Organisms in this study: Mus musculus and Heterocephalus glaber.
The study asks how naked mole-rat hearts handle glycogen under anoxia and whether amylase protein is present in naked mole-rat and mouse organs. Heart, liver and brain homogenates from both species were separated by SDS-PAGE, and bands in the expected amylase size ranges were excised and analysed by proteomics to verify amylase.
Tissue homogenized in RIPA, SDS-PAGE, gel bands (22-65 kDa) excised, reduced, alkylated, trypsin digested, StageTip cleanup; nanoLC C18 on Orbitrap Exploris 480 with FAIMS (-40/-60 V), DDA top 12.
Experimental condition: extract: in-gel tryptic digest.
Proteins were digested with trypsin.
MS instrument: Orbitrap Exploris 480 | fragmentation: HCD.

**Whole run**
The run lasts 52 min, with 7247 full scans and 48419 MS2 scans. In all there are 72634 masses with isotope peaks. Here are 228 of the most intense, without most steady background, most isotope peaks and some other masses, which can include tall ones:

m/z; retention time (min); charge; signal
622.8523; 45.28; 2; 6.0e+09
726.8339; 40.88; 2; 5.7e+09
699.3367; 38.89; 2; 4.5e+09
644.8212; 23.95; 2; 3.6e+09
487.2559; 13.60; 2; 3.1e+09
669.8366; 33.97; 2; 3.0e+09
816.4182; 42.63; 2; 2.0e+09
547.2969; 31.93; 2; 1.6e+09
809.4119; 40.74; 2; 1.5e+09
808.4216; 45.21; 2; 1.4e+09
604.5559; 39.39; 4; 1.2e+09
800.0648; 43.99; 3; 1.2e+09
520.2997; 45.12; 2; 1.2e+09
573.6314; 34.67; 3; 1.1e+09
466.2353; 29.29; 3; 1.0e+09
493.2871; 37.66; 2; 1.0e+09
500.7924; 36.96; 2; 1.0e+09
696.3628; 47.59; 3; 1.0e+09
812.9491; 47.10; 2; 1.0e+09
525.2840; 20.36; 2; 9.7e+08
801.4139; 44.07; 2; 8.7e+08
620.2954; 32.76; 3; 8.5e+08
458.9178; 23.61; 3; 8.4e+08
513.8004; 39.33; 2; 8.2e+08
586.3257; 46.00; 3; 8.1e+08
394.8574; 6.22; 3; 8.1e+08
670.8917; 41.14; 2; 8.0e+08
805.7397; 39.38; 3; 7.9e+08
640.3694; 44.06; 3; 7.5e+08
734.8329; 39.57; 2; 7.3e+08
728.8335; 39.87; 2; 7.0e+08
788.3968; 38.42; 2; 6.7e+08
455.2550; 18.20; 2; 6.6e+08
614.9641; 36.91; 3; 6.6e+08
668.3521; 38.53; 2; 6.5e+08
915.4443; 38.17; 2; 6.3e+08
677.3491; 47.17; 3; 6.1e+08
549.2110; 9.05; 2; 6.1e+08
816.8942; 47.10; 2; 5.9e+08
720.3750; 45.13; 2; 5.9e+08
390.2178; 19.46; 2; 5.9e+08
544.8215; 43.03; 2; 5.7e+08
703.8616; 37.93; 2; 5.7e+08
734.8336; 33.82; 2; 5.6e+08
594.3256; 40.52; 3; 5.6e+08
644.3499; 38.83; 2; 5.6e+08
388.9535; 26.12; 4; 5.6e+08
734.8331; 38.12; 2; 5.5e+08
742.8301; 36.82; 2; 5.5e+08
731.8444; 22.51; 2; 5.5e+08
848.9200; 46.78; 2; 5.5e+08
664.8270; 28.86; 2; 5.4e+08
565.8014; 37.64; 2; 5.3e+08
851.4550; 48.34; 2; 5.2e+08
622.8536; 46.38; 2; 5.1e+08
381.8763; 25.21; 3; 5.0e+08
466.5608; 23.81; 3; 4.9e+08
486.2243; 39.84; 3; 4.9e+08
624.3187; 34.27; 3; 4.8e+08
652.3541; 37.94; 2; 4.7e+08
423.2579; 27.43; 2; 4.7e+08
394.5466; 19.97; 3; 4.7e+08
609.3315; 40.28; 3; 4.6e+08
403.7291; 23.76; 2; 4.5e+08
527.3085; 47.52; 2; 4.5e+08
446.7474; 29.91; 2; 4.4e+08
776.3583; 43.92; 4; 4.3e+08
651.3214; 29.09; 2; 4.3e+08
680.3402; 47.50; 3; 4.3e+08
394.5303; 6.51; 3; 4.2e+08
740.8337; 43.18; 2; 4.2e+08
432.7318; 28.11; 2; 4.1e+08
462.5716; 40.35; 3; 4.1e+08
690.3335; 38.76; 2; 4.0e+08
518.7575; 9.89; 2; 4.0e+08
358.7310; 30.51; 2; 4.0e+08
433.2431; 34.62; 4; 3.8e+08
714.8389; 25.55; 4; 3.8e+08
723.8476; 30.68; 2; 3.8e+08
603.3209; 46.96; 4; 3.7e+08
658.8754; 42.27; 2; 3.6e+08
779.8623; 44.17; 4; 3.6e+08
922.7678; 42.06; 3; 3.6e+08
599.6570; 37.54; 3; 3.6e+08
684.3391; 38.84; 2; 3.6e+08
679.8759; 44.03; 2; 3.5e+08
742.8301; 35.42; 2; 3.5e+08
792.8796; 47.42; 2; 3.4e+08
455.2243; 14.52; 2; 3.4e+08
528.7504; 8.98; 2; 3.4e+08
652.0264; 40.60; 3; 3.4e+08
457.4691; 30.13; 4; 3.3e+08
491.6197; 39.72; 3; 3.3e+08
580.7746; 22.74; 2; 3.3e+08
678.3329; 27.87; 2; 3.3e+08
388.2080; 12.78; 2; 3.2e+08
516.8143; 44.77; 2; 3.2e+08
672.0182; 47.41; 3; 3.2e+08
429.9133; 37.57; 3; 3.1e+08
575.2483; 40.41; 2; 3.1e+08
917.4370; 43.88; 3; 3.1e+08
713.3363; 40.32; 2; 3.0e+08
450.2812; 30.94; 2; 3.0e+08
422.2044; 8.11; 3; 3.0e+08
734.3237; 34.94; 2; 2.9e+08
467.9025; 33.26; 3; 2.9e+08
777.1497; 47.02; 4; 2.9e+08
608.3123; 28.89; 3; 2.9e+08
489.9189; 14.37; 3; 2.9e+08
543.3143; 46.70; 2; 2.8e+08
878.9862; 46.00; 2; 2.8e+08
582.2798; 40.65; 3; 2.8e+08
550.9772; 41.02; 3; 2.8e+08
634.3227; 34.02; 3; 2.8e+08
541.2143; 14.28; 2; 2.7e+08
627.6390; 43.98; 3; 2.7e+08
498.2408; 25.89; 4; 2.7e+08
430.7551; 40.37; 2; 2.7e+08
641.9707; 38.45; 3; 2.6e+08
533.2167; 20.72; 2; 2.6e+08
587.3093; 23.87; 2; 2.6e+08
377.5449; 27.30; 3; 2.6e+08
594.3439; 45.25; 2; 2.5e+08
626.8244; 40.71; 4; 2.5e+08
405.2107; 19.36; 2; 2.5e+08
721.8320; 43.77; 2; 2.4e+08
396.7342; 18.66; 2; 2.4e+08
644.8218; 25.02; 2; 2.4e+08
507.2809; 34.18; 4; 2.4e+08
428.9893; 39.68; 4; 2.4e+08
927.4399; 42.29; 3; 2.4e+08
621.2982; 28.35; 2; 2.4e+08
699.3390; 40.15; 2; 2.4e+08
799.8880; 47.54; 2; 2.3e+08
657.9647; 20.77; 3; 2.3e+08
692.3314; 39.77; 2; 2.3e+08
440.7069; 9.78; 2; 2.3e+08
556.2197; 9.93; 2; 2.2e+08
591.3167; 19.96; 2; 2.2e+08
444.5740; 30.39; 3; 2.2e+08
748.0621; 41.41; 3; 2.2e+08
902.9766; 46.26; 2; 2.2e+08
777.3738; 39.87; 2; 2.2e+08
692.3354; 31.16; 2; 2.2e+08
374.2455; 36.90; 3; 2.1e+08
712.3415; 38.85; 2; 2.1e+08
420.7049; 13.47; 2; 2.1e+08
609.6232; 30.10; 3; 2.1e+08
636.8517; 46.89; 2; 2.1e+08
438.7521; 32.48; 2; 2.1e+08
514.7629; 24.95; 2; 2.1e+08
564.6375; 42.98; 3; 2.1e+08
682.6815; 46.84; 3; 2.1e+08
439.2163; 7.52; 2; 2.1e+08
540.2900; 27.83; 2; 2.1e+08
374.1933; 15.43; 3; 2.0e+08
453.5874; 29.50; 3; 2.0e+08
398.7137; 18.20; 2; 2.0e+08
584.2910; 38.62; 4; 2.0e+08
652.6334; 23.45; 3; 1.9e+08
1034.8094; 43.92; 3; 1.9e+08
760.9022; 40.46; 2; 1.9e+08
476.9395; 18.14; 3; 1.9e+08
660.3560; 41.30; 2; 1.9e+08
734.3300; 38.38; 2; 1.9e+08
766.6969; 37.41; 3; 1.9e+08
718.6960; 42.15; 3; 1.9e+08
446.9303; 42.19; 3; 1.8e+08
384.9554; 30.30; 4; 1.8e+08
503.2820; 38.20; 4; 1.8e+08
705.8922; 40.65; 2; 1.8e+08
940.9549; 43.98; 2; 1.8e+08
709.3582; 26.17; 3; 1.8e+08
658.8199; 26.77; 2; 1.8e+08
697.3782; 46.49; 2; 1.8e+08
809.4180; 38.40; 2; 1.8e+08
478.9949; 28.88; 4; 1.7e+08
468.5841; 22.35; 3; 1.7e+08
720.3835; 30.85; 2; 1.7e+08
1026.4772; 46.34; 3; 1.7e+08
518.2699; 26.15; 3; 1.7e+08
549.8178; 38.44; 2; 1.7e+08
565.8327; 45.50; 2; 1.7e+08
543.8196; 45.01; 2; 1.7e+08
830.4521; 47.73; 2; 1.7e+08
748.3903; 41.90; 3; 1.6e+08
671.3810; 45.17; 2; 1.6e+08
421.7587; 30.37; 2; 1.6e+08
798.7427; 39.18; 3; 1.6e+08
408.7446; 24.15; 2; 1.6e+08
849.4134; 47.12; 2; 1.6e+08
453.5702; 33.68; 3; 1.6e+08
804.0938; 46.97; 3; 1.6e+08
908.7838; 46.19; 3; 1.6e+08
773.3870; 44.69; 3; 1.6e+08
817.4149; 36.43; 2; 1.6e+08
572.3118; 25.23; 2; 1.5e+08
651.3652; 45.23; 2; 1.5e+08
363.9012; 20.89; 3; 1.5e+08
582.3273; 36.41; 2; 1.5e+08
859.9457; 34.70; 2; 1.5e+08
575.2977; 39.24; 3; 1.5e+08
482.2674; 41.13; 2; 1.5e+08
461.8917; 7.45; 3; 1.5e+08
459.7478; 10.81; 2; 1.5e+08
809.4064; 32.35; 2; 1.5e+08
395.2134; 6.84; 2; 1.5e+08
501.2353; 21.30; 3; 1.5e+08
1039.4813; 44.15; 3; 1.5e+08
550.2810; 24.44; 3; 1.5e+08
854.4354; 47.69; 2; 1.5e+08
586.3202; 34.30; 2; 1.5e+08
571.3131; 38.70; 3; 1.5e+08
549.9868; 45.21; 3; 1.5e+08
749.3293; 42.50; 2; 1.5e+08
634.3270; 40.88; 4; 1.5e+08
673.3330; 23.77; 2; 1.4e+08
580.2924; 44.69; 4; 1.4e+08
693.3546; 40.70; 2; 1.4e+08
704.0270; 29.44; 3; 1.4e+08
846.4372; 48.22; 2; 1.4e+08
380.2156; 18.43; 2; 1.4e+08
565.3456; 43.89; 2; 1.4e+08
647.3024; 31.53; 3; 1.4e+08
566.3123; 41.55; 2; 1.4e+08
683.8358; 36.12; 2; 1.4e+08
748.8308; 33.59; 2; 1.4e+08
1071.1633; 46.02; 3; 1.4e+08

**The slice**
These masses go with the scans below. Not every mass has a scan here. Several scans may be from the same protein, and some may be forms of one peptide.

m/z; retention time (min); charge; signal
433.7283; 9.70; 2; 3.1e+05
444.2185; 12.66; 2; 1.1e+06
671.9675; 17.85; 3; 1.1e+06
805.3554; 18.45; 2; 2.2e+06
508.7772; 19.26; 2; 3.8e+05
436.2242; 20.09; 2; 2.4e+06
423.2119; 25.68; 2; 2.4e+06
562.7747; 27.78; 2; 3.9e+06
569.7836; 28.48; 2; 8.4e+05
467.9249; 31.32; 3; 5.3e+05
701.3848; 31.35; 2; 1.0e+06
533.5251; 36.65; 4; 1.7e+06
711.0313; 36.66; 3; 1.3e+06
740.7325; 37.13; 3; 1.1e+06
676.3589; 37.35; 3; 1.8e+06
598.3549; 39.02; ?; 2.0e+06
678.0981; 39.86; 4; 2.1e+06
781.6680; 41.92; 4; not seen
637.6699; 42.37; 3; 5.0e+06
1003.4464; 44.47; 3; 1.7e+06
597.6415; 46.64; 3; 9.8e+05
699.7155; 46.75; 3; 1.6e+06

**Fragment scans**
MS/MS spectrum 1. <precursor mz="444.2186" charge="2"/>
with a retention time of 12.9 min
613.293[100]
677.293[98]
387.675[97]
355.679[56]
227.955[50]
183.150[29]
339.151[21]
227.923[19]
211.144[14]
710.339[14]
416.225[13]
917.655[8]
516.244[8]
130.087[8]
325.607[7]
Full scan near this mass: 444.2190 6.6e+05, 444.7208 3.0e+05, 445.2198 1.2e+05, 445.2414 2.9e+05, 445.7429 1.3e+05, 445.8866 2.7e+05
Peak identities: y5 at 677.293, y5^2 at 339.151, y6^2 +P at 387.675, b2 +IP at 211.144, y4-64 at 516.244, y5-64 at 613.293, y6-64^2 at 355.679, a2 at 183.150
Top hit: IPPEEM(+15.99)R 0.90
From: Cytoplasmic dynein 1 light intermediate chain 2 (Dync1li2, Q6PDL0, Mus musculus) (or a close relative)

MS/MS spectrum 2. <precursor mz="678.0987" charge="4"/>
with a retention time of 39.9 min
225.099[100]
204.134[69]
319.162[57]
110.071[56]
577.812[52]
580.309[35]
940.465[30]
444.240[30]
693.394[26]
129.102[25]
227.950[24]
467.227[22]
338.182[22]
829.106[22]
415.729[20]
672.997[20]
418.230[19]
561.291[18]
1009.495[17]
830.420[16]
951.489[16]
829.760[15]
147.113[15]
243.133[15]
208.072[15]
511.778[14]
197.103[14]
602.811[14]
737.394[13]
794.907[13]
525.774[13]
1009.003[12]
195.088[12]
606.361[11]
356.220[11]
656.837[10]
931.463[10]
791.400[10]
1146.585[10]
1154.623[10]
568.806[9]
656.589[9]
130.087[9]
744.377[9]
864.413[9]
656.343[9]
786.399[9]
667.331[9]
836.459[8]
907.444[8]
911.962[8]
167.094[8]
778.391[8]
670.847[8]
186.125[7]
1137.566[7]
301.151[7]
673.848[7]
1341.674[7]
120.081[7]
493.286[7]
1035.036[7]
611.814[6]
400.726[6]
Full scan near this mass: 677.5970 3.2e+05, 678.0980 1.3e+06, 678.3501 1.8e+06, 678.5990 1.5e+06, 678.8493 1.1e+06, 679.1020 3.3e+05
Peak identities: y1 +K at 147.113, y2 +G at 204.134, y3 +N(+0.98) at 319.162, y4 +V at 418.230, y11 at 1154.623, y11^2 at 577.812, y13^2 +AD at 670.847, y14^2 +F at 744.377, y15^2 +T at 794.907, y16^2 +A at 830.420, y17^2 +Y at 911.962, y18^2 +G at 940.465, y19^2 +H at 1009.003, y19^3 at 672.997, y22^3 +EII at 791.400, y23^3 +I at 829.106, y24^4 +H at 656.343, b2 +SH at 225.099, b3 +I at 338.182, b4 +E at 467.227, b5 +I at 580.309, b6 +I at 693.394, b7^2 +H at 415.729, b8^2 +G at 444.240, b9^2 +Y at 525.774, b10^2 +A at 561.291, b11^2 +T at 611.814, b14^2 +FAD at 778.391, b21^2 at 1146.585, y1-18 at 129.102, y1-17 at 130.087, y2-18 at 186.125, y3-18 at 301.151, y11-18^2 at 568.806, y15-17^2 at 786.399, y18-18^2 at 931.463, b11-18^2 at 602.811, b21-18^2 at 1137.566, a2 at 197.103, parent-17^4 at 673.848, HG-28 internal at 167.094, HG internal at 195.088, IE internal at 243.133, IEI internal at 356.220, H immonium at 110.071, F immonium at 120.081, y24^4 M+1 at 656.589, y24^4 M+2 at 656.837
Top hit: SHIEIIHGYATFADGPRPTVEVN(+0.98)GK 0.99
From: Glutathione reductase, mitochondrial (Gsr, P47791, Mus musculus)

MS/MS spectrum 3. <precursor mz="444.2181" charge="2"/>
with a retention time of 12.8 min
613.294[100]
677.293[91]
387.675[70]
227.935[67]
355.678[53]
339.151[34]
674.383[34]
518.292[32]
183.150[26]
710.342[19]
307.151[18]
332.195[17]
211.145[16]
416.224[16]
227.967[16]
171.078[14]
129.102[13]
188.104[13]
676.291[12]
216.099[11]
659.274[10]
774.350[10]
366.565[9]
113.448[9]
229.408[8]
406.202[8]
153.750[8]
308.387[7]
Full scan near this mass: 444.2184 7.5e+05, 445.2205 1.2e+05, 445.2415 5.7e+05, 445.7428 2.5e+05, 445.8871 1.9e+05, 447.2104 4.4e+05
The same precursor as scan 1 and at about the same time. The peaks in common include that scan's b2, y5, y5^2 and y6^2.
Peak identities: y5 at 677.293, y5^2 at 339.151, y6 +P at 774.350, y6^2 at 387.675, b2 +IP at 211.145, y5-64 at 613.294, y5-64^2 at 307.151, y6-64^2 at 355.678, a2 at 183.150
Top hit: IPPEEM(+15.99)R 0.80
From: Cytoplasmic dynein 1 light intermediate chain 2 (Dync1li2, Q6PDL0, Mus musculus) (or a close relative), if the peptide is right

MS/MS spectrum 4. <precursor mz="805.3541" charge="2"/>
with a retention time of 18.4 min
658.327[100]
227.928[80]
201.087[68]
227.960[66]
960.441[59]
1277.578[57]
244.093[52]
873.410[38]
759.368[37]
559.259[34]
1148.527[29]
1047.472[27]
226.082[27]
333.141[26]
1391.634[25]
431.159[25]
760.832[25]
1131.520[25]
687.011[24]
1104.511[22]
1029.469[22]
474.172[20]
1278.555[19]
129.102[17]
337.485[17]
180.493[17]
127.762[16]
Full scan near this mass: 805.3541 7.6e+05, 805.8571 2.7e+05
Peak identities: y3 +NEA at 333.141, b5 at 559.259, b6 +V at 658.327, b7 +T at 759.368, b8 +N at 873.410, b9 +S at 960.441, b10 +S at 1047.472, b11 +T at 1148.527, b12 +E at 1277.578, b13 +N at 1391.634, b14^2 +E at 760.832, y2-18 at 201.087, b10-18 at 1029.469, b11-17 at 1131.520, EN-18 internal at 226.082, EN internal at 244.093, PDSM internal at 431.159
Top hit: KPDSMVTNSSTENEA 0.99
From: Cytoplasmic dynein 1 light intermediate chain 2 (Dync1li2, Q6PDL0, Mus musculus)

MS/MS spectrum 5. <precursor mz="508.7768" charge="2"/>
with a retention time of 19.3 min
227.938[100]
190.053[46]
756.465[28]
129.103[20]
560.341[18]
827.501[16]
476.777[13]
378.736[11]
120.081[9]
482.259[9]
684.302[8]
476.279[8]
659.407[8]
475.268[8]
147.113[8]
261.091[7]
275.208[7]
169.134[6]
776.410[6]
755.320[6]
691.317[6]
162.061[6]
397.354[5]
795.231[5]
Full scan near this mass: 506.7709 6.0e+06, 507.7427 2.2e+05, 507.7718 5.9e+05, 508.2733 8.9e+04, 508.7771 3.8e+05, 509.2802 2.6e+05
Peak identities: y1 +K at 147.113, y2 +K at 275.208, y5 +GVE at 560.341, y6 +V at 659.407, y7 +P at 756.465, y7^2 at 378.736, y8 +A at 827.501, b1 +(+42.01)-M(+15.99) at 190.053, b2 +A at 261.091, y1-18 at 129.103, a1 at 162.061, parent-64^2 at 476.777, PVGVE internal at 482.259
Top hit: (+42.01)-M(+15.99)APVGVEKK 0.99
From: Cytoplasmic dynein 1 light intermediate chain 2 (Dync1li2, Q6PDL0, Mus musculus)

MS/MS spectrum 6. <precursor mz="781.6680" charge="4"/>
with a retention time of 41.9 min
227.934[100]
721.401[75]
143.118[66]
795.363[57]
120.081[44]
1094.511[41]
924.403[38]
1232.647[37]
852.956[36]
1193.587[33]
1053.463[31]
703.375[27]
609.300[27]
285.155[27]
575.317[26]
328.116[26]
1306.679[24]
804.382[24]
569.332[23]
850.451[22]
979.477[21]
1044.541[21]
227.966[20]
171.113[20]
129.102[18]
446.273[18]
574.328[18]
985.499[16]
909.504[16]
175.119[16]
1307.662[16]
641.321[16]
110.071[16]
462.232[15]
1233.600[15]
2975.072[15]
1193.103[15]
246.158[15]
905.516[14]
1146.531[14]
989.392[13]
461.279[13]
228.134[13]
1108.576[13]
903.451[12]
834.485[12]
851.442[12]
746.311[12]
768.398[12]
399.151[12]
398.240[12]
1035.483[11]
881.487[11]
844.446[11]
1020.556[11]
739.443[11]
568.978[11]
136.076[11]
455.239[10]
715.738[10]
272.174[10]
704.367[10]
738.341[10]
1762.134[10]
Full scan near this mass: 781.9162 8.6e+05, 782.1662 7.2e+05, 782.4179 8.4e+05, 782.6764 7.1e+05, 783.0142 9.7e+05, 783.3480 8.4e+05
Peak identities: y4 at 461.279, y5 +N at 575.317, y6 +Q at 703.375, y7 +F at 850.451, y8 +E at 979.477, y9 +D at 1094.511, y10 +V at 1193.587, y11 +L at 1306.679, y21^2 at 1193.103, b2 +GL at 171.113, b3 +N at 285.155, b4 +L at 398.240, b7 +NKV at 739.443, b16^2 at 852.956, b16^3 at 568.978, b17^2 +I at 909.504, b20^3 +LVD at 715.738, y1-18 at 129.102, b9-18^2 at 446.273, b16-17^2 at 844.446, a2 at 143.118, H immonium at 110.071, F immonium at 120.081
Top hit: GLNLNKVGIQTDEKGHILVDEFQNTNVK 0.90
From: Glutathione reductase, mitochondrial (Gsr, P47791, Mus musculus)

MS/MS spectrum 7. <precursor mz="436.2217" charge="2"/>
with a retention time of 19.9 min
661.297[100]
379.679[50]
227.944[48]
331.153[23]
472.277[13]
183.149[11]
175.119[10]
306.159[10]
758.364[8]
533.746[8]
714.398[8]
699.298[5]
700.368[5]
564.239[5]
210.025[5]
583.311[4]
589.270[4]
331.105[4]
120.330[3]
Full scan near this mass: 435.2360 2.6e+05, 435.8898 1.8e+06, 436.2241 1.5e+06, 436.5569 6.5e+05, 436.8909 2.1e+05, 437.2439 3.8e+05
Against scan 1, this peptide measures about 15.99 Da lighter. Moved by the same mass, divided by the ion's charge: that scan's y5 to 661.297, y5^2 to 331.153, y6^2 to 379.679.
Peak identities: y1 +R at 175.119, y2 +M at 306.159, y5 +PEE at 661.297, y5^2 at 331.153, y6^2 +P at 379.679, a2 at 183.149
Top hit: IPPEEMR 0.99
From: Cytoplasmic dynein 1 light intermediate chain 2 (Dync1li2, Q6PDL0, Mus musculus) (or a close relative)

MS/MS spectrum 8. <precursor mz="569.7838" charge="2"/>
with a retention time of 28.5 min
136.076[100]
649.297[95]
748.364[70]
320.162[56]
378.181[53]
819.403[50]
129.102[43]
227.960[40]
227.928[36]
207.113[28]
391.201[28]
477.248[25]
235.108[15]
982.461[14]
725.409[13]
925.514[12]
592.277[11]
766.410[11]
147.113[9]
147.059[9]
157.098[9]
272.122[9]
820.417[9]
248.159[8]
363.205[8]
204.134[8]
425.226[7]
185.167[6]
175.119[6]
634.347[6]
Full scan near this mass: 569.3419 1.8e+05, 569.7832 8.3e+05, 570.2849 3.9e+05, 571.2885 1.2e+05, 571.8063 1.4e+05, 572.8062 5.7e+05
Peak identities: y1 +K at 147.113, y2 +G at 204.134, y3 +C(+71.04) at 378.181, y4 +V at 477.248, y5 +D at 592.277, y6 +G at 649.297, y7 +V at 748.364, y8 +A at 819.403, y9 +Y at 982.461, b2 +GV at 157.098, b3 +Y at 320.162, b4 +A at 391.201, a2 at 129.102, a4 at 363.205, YA-28 internal at 207.113, YA internal at 235.108, VGD internal at 272.122, Y immonium at 136.076
Top hit: GVYAVGDVC(+71.04)GK 0.90
From: Glutathione reductase, mitochondrial (Gsr, P47791, Mus musculus)

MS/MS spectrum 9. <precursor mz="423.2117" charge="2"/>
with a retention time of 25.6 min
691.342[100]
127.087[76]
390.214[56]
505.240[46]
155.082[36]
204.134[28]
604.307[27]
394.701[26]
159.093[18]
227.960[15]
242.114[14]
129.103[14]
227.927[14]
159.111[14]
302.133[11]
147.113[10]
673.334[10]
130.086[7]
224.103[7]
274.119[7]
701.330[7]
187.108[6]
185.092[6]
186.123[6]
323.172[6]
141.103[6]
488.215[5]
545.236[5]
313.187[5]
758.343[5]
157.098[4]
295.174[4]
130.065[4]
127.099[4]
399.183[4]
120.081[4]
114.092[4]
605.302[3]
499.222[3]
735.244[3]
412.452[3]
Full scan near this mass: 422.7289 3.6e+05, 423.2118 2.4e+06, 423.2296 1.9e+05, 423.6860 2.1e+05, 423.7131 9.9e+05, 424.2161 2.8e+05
Peak identities: y1 +K at 147.113, y2 +G at 204.134, y3 +W at 390.214, y4 +D at 505.240, y5 +V at 604.307, y6 +S at 691.342, y7^2 +P at 394.701, b2 +GP at 155.082, b3 +S at 242.114, y1-18 at 129.103, y1-17 at 130.086, y2-18 at 186.123, y2-17 at 187.108, y4-17 at 488.215, y6-18 at 673.334, b3-18 at 224.103, b4-18 at 323.172, a2 at 127.087, PS-28 internal at 157.098, PS internal at 185.092, SVD internal at 302.133, W immonium at 159.093
Top hit: GPSVDWGK 0.99
From: UTP--glucose-1-phosphate uridylyltransferase (Ugp2, Q91ZJ5, Mus musculus)

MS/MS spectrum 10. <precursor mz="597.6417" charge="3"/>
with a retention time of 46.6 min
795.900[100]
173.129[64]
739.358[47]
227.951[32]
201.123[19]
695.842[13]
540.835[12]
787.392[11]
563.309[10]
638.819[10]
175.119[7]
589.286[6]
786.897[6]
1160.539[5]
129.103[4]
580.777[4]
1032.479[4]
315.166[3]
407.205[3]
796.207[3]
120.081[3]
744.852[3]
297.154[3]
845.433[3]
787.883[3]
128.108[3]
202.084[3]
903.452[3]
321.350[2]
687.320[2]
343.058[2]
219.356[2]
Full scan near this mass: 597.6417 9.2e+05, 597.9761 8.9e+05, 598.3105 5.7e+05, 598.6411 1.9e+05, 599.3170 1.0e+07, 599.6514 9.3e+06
Peak identities: y1 +R at 175.119, y3 +MT at 407.205, y4 +R at 563.309, y9^2 at 589.286, y10^2 +V at 638.819, y11^2 +N at 695.842, y12^2 +S at 739.358, y13^2 +L at 795.900, y14^2 +V at 845.433, b2 +TV at 201.123, y8-17 at 1032.479, y9-17 at 1160.539, y9-17^2 at 580.777, y13-18^2 at 786.897, y13-17^2 at 787.392, a2 at 173.129, SN internal at 202.084, LSN-18 internal at 297.154, LSN internal at 315.166
Top hit: TVLSNVQEELDRMTR 0.99
From: Cytoplasmic dynein 1 light intermediate chain 2 (Dync1li2, Q6PDL0, Mus musculus)

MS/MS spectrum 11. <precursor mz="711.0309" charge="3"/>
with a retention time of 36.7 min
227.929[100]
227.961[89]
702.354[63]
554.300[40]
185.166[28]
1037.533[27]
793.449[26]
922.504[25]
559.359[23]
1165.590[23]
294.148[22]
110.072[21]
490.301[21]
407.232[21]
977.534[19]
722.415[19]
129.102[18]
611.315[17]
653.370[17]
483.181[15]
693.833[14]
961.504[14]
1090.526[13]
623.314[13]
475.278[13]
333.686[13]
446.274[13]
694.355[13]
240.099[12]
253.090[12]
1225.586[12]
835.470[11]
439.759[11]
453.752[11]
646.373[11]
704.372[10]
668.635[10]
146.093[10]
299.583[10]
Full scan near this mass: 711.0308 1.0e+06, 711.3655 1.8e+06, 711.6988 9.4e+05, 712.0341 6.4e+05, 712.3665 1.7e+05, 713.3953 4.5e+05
Peak identities: y2 +M(+15.99)K at 294.148, y3 +L at 407.232, y4 +F at 554.300, y5 +V at 653.370, y10 at 1225.586, b7 at 835.470, b8^2 +A at 453.752, b9 +A at 977.534, b11^2 +ED at 611.315, y1-18 at 129.102, y4-64 at 490.301, y8-64 at 961.504, b6-18 at 704.372, a2 at 185.166, H immonium at 110.072
Top hit: LVHDKELAAEDEQVFLM(+15.99)K 0.90
From: Cytoplasmic dynein 1 light intermediate chain 2 (Dync1li2, Q6PDL0, Mus musculus)
Probably mixed in: QQQDEAYLASLR [z=2] - y4 at 446.274, y5 at 559.359, y6 at 722.415, y8 at 922.504, y9 at 1037.533, y10 at 1165.590

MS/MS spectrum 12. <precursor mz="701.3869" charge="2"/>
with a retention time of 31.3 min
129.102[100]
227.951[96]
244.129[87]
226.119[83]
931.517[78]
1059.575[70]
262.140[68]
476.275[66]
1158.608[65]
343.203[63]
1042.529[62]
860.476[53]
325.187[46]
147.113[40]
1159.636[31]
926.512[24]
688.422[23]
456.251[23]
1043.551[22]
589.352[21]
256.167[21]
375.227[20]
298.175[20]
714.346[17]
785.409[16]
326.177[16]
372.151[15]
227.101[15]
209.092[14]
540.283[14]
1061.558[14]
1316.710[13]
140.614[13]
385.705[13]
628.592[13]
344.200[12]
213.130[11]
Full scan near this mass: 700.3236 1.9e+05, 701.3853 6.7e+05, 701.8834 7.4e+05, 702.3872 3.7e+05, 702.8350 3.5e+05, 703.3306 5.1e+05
Peak identities: y1 +K at 147.113, y2 +D at 262.140, y3 +I at 375.227, y4 +T at 476.275, y5 +I at 589.352, y6 +V at 688.422, y8 +GD at 860.476, y9 +A at 931.517, y10 +Q at 1059.575, b2 +DK at 244.129, b3 +V at 343.203, b7 at 714.346, b9 +VI at 926.512, y1-18 at 129.102, b2-18 at 226.119, b2-17 at 227.101, b3-18 at 325.187, b3-17 at 326.177, QAGD internal at 372.151
Top hit: DKVQAGDVITIDK 0.99
From: RuvB-like 2 (Ruvbl2, Q9WTM5, Mus musculus)

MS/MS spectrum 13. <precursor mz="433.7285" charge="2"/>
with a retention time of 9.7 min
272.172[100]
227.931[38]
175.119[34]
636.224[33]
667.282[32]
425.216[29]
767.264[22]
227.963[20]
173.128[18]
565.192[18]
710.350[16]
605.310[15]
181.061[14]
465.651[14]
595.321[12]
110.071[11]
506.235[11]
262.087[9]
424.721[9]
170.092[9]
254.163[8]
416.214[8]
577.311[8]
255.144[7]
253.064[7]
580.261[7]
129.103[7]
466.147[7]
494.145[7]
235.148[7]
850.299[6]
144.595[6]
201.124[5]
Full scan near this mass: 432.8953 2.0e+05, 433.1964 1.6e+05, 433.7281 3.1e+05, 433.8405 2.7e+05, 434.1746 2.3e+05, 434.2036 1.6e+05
Peak identities: y1 +R at 175.119, y5 at 595.321, y6 +D at 710.350, b4 at 506.235, b5 +V at 605.310, y5-18 at 577.311, parent-18^2 at 424.721, parent-17^2 at 425.216
Top hit: RDAYVSR 0.85
From: Glutathione reductase, mitochondrial (Gsr, P47791, Mus musculus)

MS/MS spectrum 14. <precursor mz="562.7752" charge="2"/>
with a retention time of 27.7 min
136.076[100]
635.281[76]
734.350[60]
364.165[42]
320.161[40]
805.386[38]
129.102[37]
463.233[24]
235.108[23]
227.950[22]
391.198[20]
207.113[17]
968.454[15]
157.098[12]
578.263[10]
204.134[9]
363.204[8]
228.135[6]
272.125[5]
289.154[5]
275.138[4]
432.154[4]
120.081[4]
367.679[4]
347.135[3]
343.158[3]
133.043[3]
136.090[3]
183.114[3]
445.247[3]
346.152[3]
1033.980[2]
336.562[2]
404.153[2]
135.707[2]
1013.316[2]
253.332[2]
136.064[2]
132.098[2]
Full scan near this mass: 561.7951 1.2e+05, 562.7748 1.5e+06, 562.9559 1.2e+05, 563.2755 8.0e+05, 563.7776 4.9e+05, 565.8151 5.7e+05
Against scan 8, this peptide measures about 14.02 Da lighter. Shared peaks include that scan's b2, b3, b4 and y2. Shifted by that mass: scan 8's y3 to 364.165, y4 to 463.233, y5 to 578.263, y6 to 635.281, y7 to 734.350.
Peak identities: y2 +GK at 204.134, y3 +C(+57.02) at 364.165, y4 +V at 463.233, y5 +D at 578.263, y6 +G at 635.281, y7 +V at 734.350, y7^2 at 367.679, y8 +A at 805.386, y9 +Y at 968.454, b2 +GV at 157.098, b3 +Y at 320.161, b4 +A at 391.198, y3-18 at 346.152, y3-17 at 347.135, a2 at 129.102, a4 at 363.204, YA-28 internal at 207.113, AVG internal at 228.135, YA internal at 235.108, VGD internal at 272.125, GDVC(+57.02) internal at 432.154, C(cam) immonium at 133.043, Y immonium at 136.076
Top hit: GVYAVGDVC(+57.02)GK 0.99
From: Glutathione reductase, mitochondrial (Gsr, P47791, Mus musculus)

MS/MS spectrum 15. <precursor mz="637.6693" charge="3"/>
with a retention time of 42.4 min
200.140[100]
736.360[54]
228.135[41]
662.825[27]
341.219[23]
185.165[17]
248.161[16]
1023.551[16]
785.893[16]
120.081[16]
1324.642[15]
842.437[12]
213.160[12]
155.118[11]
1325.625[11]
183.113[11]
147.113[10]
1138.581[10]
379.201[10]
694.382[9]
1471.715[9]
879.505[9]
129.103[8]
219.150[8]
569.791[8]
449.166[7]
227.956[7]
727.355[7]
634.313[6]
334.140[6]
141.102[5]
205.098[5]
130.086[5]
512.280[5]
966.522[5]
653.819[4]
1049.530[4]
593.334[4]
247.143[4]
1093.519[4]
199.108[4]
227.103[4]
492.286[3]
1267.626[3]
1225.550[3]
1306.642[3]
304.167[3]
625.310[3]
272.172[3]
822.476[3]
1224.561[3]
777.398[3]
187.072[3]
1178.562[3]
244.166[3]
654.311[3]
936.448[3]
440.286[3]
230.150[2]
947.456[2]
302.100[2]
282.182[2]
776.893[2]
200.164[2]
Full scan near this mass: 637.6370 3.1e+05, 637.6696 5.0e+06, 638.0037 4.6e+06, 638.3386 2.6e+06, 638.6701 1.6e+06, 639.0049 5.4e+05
Peak identities: y1 +K at 147.113, y2 +T at 248.161, y3 +M at 379.201, y4 +L at 492.286, y5 +T at 593.334, y6 +T at 694.382, y7 +K at 822.476, y8 +G at 879.505, y9 +S at 966.522, y10 +G at 1023.551, y10^2 at 512.280, y11 +D at 1138.581, y11^2 at 569.791, y12 +E at 1267.626, y12^2 at 634.313, y13 +G at 1324.642, y13^2 at 662.825, y14 +F at 1471.715, y14^2 at 736.360, y15^2 +V at 785.893, y16^2 +L at 842.437, b2 +NI at 228.135, b3 +L at 341.219, b4 +V at 440.286, y1-18 at 129.103, y1-17 at 130.086, y2-18 at 230.150, y12-18^2 at 625.310, y13-18 at 1306.642, y13-18^2 at 653.819, y13-17^2 at 654.311, y14-18^2 at 727.355, y15-18^2 at 776.893, a2 at 200.140, LV-28 internal at 185.165, GE internal at 187.072, FG internal at 205.098, LV internal at 213.160, VF-28 internal at 219.150, VF internal at 247.143, GED internal at 302.100, VFG internal at 304.167, FGE internal at 334.140, FGED internal at 449.166, F immonium at 120.081, y15-18^2 M+1 at 777.398
Top hit: NILVFGEDGSGKTTLMTK 0.99
From: Cytoplasmic dynein 1 light intermediate chain 2 (Dync1li2, Q6PDL0, Mus musculus)

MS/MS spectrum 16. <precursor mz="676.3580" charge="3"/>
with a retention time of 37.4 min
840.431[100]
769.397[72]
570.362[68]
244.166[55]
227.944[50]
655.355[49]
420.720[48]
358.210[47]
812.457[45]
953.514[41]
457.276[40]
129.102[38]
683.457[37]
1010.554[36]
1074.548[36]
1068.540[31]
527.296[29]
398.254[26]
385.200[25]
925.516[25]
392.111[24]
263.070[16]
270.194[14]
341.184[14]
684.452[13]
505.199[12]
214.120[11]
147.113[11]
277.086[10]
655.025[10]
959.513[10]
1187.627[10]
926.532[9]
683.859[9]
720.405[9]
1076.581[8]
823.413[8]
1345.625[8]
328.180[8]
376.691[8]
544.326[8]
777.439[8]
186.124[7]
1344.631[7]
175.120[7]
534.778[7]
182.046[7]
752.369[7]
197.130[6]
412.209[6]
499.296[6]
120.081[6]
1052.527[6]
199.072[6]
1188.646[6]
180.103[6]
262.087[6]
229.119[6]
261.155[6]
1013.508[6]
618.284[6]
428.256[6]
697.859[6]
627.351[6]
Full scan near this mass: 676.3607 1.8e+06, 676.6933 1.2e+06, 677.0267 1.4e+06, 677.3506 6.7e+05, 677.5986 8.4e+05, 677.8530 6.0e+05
Peak identities: y1 +K at 147.113, y2 +P at 244.166, y3 +N at 358.210, y4 +V at 457.276, y5 +I at 570.362, y6 +I at 683.457, y8 +M(+15.99)E at 959.513, y9 +D at 1074.548, y10 +I at 1187.627, b2 +RL at 270.194, b3 +Q at 398.254, b4 +E at 527.296, b5 +Q at 655.355, b5^2 at 328.180, b6 +N at 769.397, b6^2 at 385.200, b7 +A at 840.431, b7^2 at 420.720, b8 +I at 953.514, b9 +D at 1068.540, b9^2 at 534.778, b11 +M(+15.99)E at 1344.631, y1-18 at 129.102, y3-17 at 341.184, y9-64 at 1010.554, b6-17 at 752.369, b6-17^2 at 376.691, b7-17 at 823.413, b7-17^2 at 412.209, a4 at 499.296, parent-64^3 at 655.025, VN-28 internal at 186.124, VN internal at 214.120, ID internal at 229.119, DM(+15.99) internal at 263.070, M(+15.99)E internal at 277.086, DM(+15.99)E internal at 392.111, IDM(+15.99)E internal at 505.199, b11 M+1 at 1345.625
Top hit: RLQEQNAIDM(+15.99)EIIVNPK 0.99
From: UTP--glucose-1-phosphate uridylyltransferase (Ugp2, Q91ZJ5, Mus musculus)

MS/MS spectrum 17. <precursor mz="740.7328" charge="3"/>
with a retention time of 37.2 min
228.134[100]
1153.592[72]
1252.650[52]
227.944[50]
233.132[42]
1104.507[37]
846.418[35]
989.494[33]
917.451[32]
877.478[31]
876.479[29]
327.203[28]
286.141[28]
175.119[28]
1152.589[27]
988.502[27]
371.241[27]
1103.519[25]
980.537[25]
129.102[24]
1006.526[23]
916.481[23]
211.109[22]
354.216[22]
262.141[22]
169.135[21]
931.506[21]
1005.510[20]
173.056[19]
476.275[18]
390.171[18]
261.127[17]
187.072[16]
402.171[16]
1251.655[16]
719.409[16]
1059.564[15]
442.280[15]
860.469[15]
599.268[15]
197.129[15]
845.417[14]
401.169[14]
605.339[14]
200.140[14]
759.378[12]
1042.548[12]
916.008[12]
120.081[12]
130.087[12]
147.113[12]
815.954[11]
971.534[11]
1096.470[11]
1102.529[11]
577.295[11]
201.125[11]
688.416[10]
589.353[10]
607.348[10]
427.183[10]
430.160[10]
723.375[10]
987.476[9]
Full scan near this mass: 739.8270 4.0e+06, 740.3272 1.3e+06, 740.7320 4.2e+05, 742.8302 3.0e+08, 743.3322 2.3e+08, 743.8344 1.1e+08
Against scan 12, the neutral mass is about 818.42 Da heavier. Recurring here: scan 12's y1, y2, y4, y5, y6, y8, y9 and y10.
Peak identities: y1 +K at 147.113, y2 +D at 262.141, y4 +TI at 476.275, y5 +I at 589.353, y6 +V at 688.416, y8 +GD at 860.469, y9 +A at 931.506, y10 +Q at 1059.564, y15^2 at 815.954, y17^2 +SL at 916.008, y18^2 +E at 980.537, b2 +M(+15.99)I at 261.127, b3 +E at 390.171, y1-18 at 129.102, y1-17 at 130.087, y10-17 at 1042.548, y18-18^2 at 971.534, b2-64 at 197.129, a2 at 233.132
Top hit: M(+15.99)IESLTKDKVQAGDVITIDK 0.99
From: RuvB-like 2 (Ruvbl2, Q9WTM5, Mus musculus)

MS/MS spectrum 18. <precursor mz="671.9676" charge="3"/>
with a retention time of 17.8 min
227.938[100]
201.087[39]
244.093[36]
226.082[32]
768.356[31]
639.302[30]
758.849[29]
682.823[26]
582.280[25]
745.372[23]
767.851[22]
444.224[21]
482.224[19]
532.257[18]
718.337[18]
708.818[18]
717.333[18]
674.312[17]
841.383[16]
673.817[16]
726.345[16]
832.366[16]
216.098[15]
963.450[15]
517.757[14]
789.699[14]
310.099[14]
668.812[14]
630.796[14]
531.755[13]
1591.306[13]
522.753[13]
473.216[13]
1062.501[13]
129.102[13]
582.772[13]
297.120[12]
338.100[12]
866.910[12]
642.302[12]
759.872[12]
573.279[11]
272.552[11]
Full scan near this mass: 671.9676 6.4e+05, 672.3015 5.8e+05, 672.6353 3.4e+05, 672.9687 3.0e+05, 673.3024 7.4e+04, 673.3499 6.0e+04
Peak identities: b6 at 745.372, b8 +SM at 963.450, b8^2 at 482.224, b9 +V at 1062.501, b9^2 at 531.755, b10^2 +T at 582.280, b11^2 +N at 639.302, b12^2 +S at 682.823, b13^2 +S at 726.345, b15^2 +TE at 841.383, y2-18 at 201.087, b8-18^2 at 473.216, b9-18^2 at 522.753, b10-18^2 at 573.279, b11-17^2 at 630.796, b12-18^2 at 673.817, b12-17^2 at 674.312, b13-18^2 at 717.333, b14-18^2 at 767.851, b14-17^2 at 768.356, b15-18^2 at 832.366, TN internal at 216.098, EN-18 internal at 226.082, EN internal at 244.093
Top hit: M(+15.99)TRKPDSMVTNSSTENEA 0.85; alternatively MTRKPDSM(+15.99)VTNSSTENEA 0.05
From: Cytoplasmic dynein 1 light intermediate chain 2 (Dync1li2, Q6PDL0, Mus musculus)

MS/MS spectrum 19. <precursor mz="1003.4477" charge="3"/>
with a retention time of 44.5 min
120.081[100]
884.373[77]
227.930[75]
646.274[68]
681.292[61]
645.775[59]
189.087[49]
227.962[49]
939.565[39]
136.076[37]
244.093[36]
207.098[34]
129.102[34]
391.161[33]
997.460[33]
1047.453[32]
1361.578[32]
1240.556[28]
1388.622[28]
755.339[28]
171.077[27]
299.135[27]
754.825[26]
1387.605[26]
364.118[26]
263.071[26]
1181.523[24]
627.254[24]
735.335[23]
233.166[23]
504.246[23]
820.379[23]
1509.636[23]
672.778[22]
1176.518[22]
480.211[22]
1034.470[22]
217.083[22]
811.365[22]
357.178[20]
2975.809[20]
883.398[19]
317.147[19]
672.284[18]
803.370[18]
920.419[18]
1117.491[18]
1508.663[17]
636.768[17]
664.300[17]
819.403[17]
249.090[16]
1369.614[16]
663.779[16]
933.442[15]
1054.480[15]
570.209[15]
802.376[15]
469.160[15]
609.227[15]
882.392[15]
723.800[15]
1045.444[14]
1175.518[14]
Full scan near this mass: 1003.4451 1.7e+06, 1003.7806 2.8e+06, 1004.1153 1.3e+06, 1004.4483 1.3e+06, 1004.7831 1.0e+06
Peak identities: y2 +TS at 207.098, y4 +M(+15.99)D at 469.160, y5 +T at 570.209, y9 at 997.460, y11 +NE at 1240.556, y12 +F at 1387.605, b2 +ST at 189.087, b3 +Q at 317.147, b4 +Y at 480.211, b5 +M(+15.99) at 627.254, b6 +K at 755.339, b7 +E at 884.373, b8 +Y at 1047.453, b9 +Q at 1175.518, b10^2 +D at 645.775, b11 +A at 1361.578, b11^2 at 681.292, b12 +F at 1508.663, b12^2 at 754.825, b13^2 +L at 811.365, y12-18 at 1369.614, b2-18 at 171.077, b3-18 at 299.135, b5-18 at 609.227, b10-18^2 at 636.768, b11-18^2 at 672.284, b11-17^2 at 672.778, b17-17^2 at 1054.480, DT internal at 217.083, QD internal at 244.093, TM(+15.99) internal at 249.090, M(+15.99)D internal at 263.071, NEL internal at 357.178, TM(+15.99)D internal at 364.118, FNE internal at 391.161, LFNE internal at 504.246, F immonium at 120.081, Y immonium at 136.076, b10^2 M+1 at 646.274
Top hit: STQYM(+15.99)KEYQDAFLFNELKGETM(+15.99)DTS 0.99
From: RuvB-like 2 (Ruvbl2, Q9WTM5, Mus musculus)

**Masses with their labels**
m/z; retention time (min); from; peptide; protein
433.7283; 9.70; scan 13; RDAYVSR; Gsr
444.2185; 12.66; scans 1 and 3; IPPEEM(+15.99)R; Dync1li2 (or a close relative)
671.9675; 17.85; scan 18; M(+15.99)TRKPDSMVTNSSTENEA (site uncertain); Dync1li2
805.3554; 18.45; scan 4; KPDSMVTNSSTENEA; Dync1li2
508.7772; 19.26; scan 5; (+42.01)-M(+15.99)APVGVEKK; Dync1li2
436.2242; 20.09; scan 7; IPPEEMR; Dync1li2 (or a close relative)
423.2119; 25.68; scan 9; GPSVDWGK; Ugp2
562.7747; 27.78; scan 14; GVYAVGDVC(+57.02)GK; Gsr
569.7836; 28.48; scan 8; GVYAVGDVC(+71.04)GK; Gsr
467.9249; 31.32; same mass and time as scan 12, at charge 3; DKVQAGDVITIDK; Ruvbl2
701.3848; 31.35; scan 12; DKVQAGDVITIDK; Ruvbl2
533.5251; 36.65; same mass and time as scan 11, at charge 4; LVHDKELAAEDEQVFLM(+15.99)K; Dync1li2
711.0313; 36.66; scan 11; LVHDKELAAEDEQVFLM(+15.99)K; Dync1li2
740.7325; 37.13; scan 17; M(+15.99)IESLTKDKVQAGDVITIDK; Ruvbl2
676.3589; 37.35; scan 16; RLQEQNAIDM(+15.99)EIIVNPK; Ugp2
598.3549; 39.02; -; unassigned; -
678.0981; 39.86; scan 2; SHIEIIHGYATFADGPRPTVEVN(+0.98)GK; Gsr
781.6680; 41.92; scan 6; GLNLNKVGIQTDEKGHILVDEFQNTNVK; Gsr
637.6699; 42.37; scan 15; NILVFGEDGSGKTTLMTK; Dync1li2
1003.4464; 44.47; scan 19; STQYM(+15.99)KEYQDAFLFNELKGETM(+15.99)DTS; Ruvbl2
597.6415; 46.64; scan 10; TVLSNVQEELDRMTR; Dync1li2
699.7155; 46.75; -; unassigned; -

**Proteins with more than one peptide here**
- Scans 1, 4, 5, 7, 10, 11, 15 and 18: 7 peptides of Cytoplasmic dynein 1 light intermediate chain 2 (Dync1li2, Q6PDL0, Mus musculus). These scans cover residues 1-9, 56-73, 165-171, 348-365 and 463-492 of its 492 residues. 1 of the peptides could also come from a close relative. Scan 3 may belong here too.
- Scans 2, 6, 8, 13 and 14: 4 peptides of Glutathione reductase, mitochondrial (Gsr, P47791, Mus musculus). These scans cover residues 125-131, 143-167 and 319-357 of its 500 residues.
- Scans 9 and 16: 2 peptides of UTP--glucose-1-phosphate uridylyltransferase (Ugp2, Q91ZJ5, Mus musculus). These scans cover residues 70-77 and 341-357 of its 508 residues.
- Scans 12, 17 and 19: 3 peptides of RuvB-like 2 (Ruvbl2, Q9WTM5, Mus musculus). These scans cover residues 178-197 and 439-463 of its 463 residues.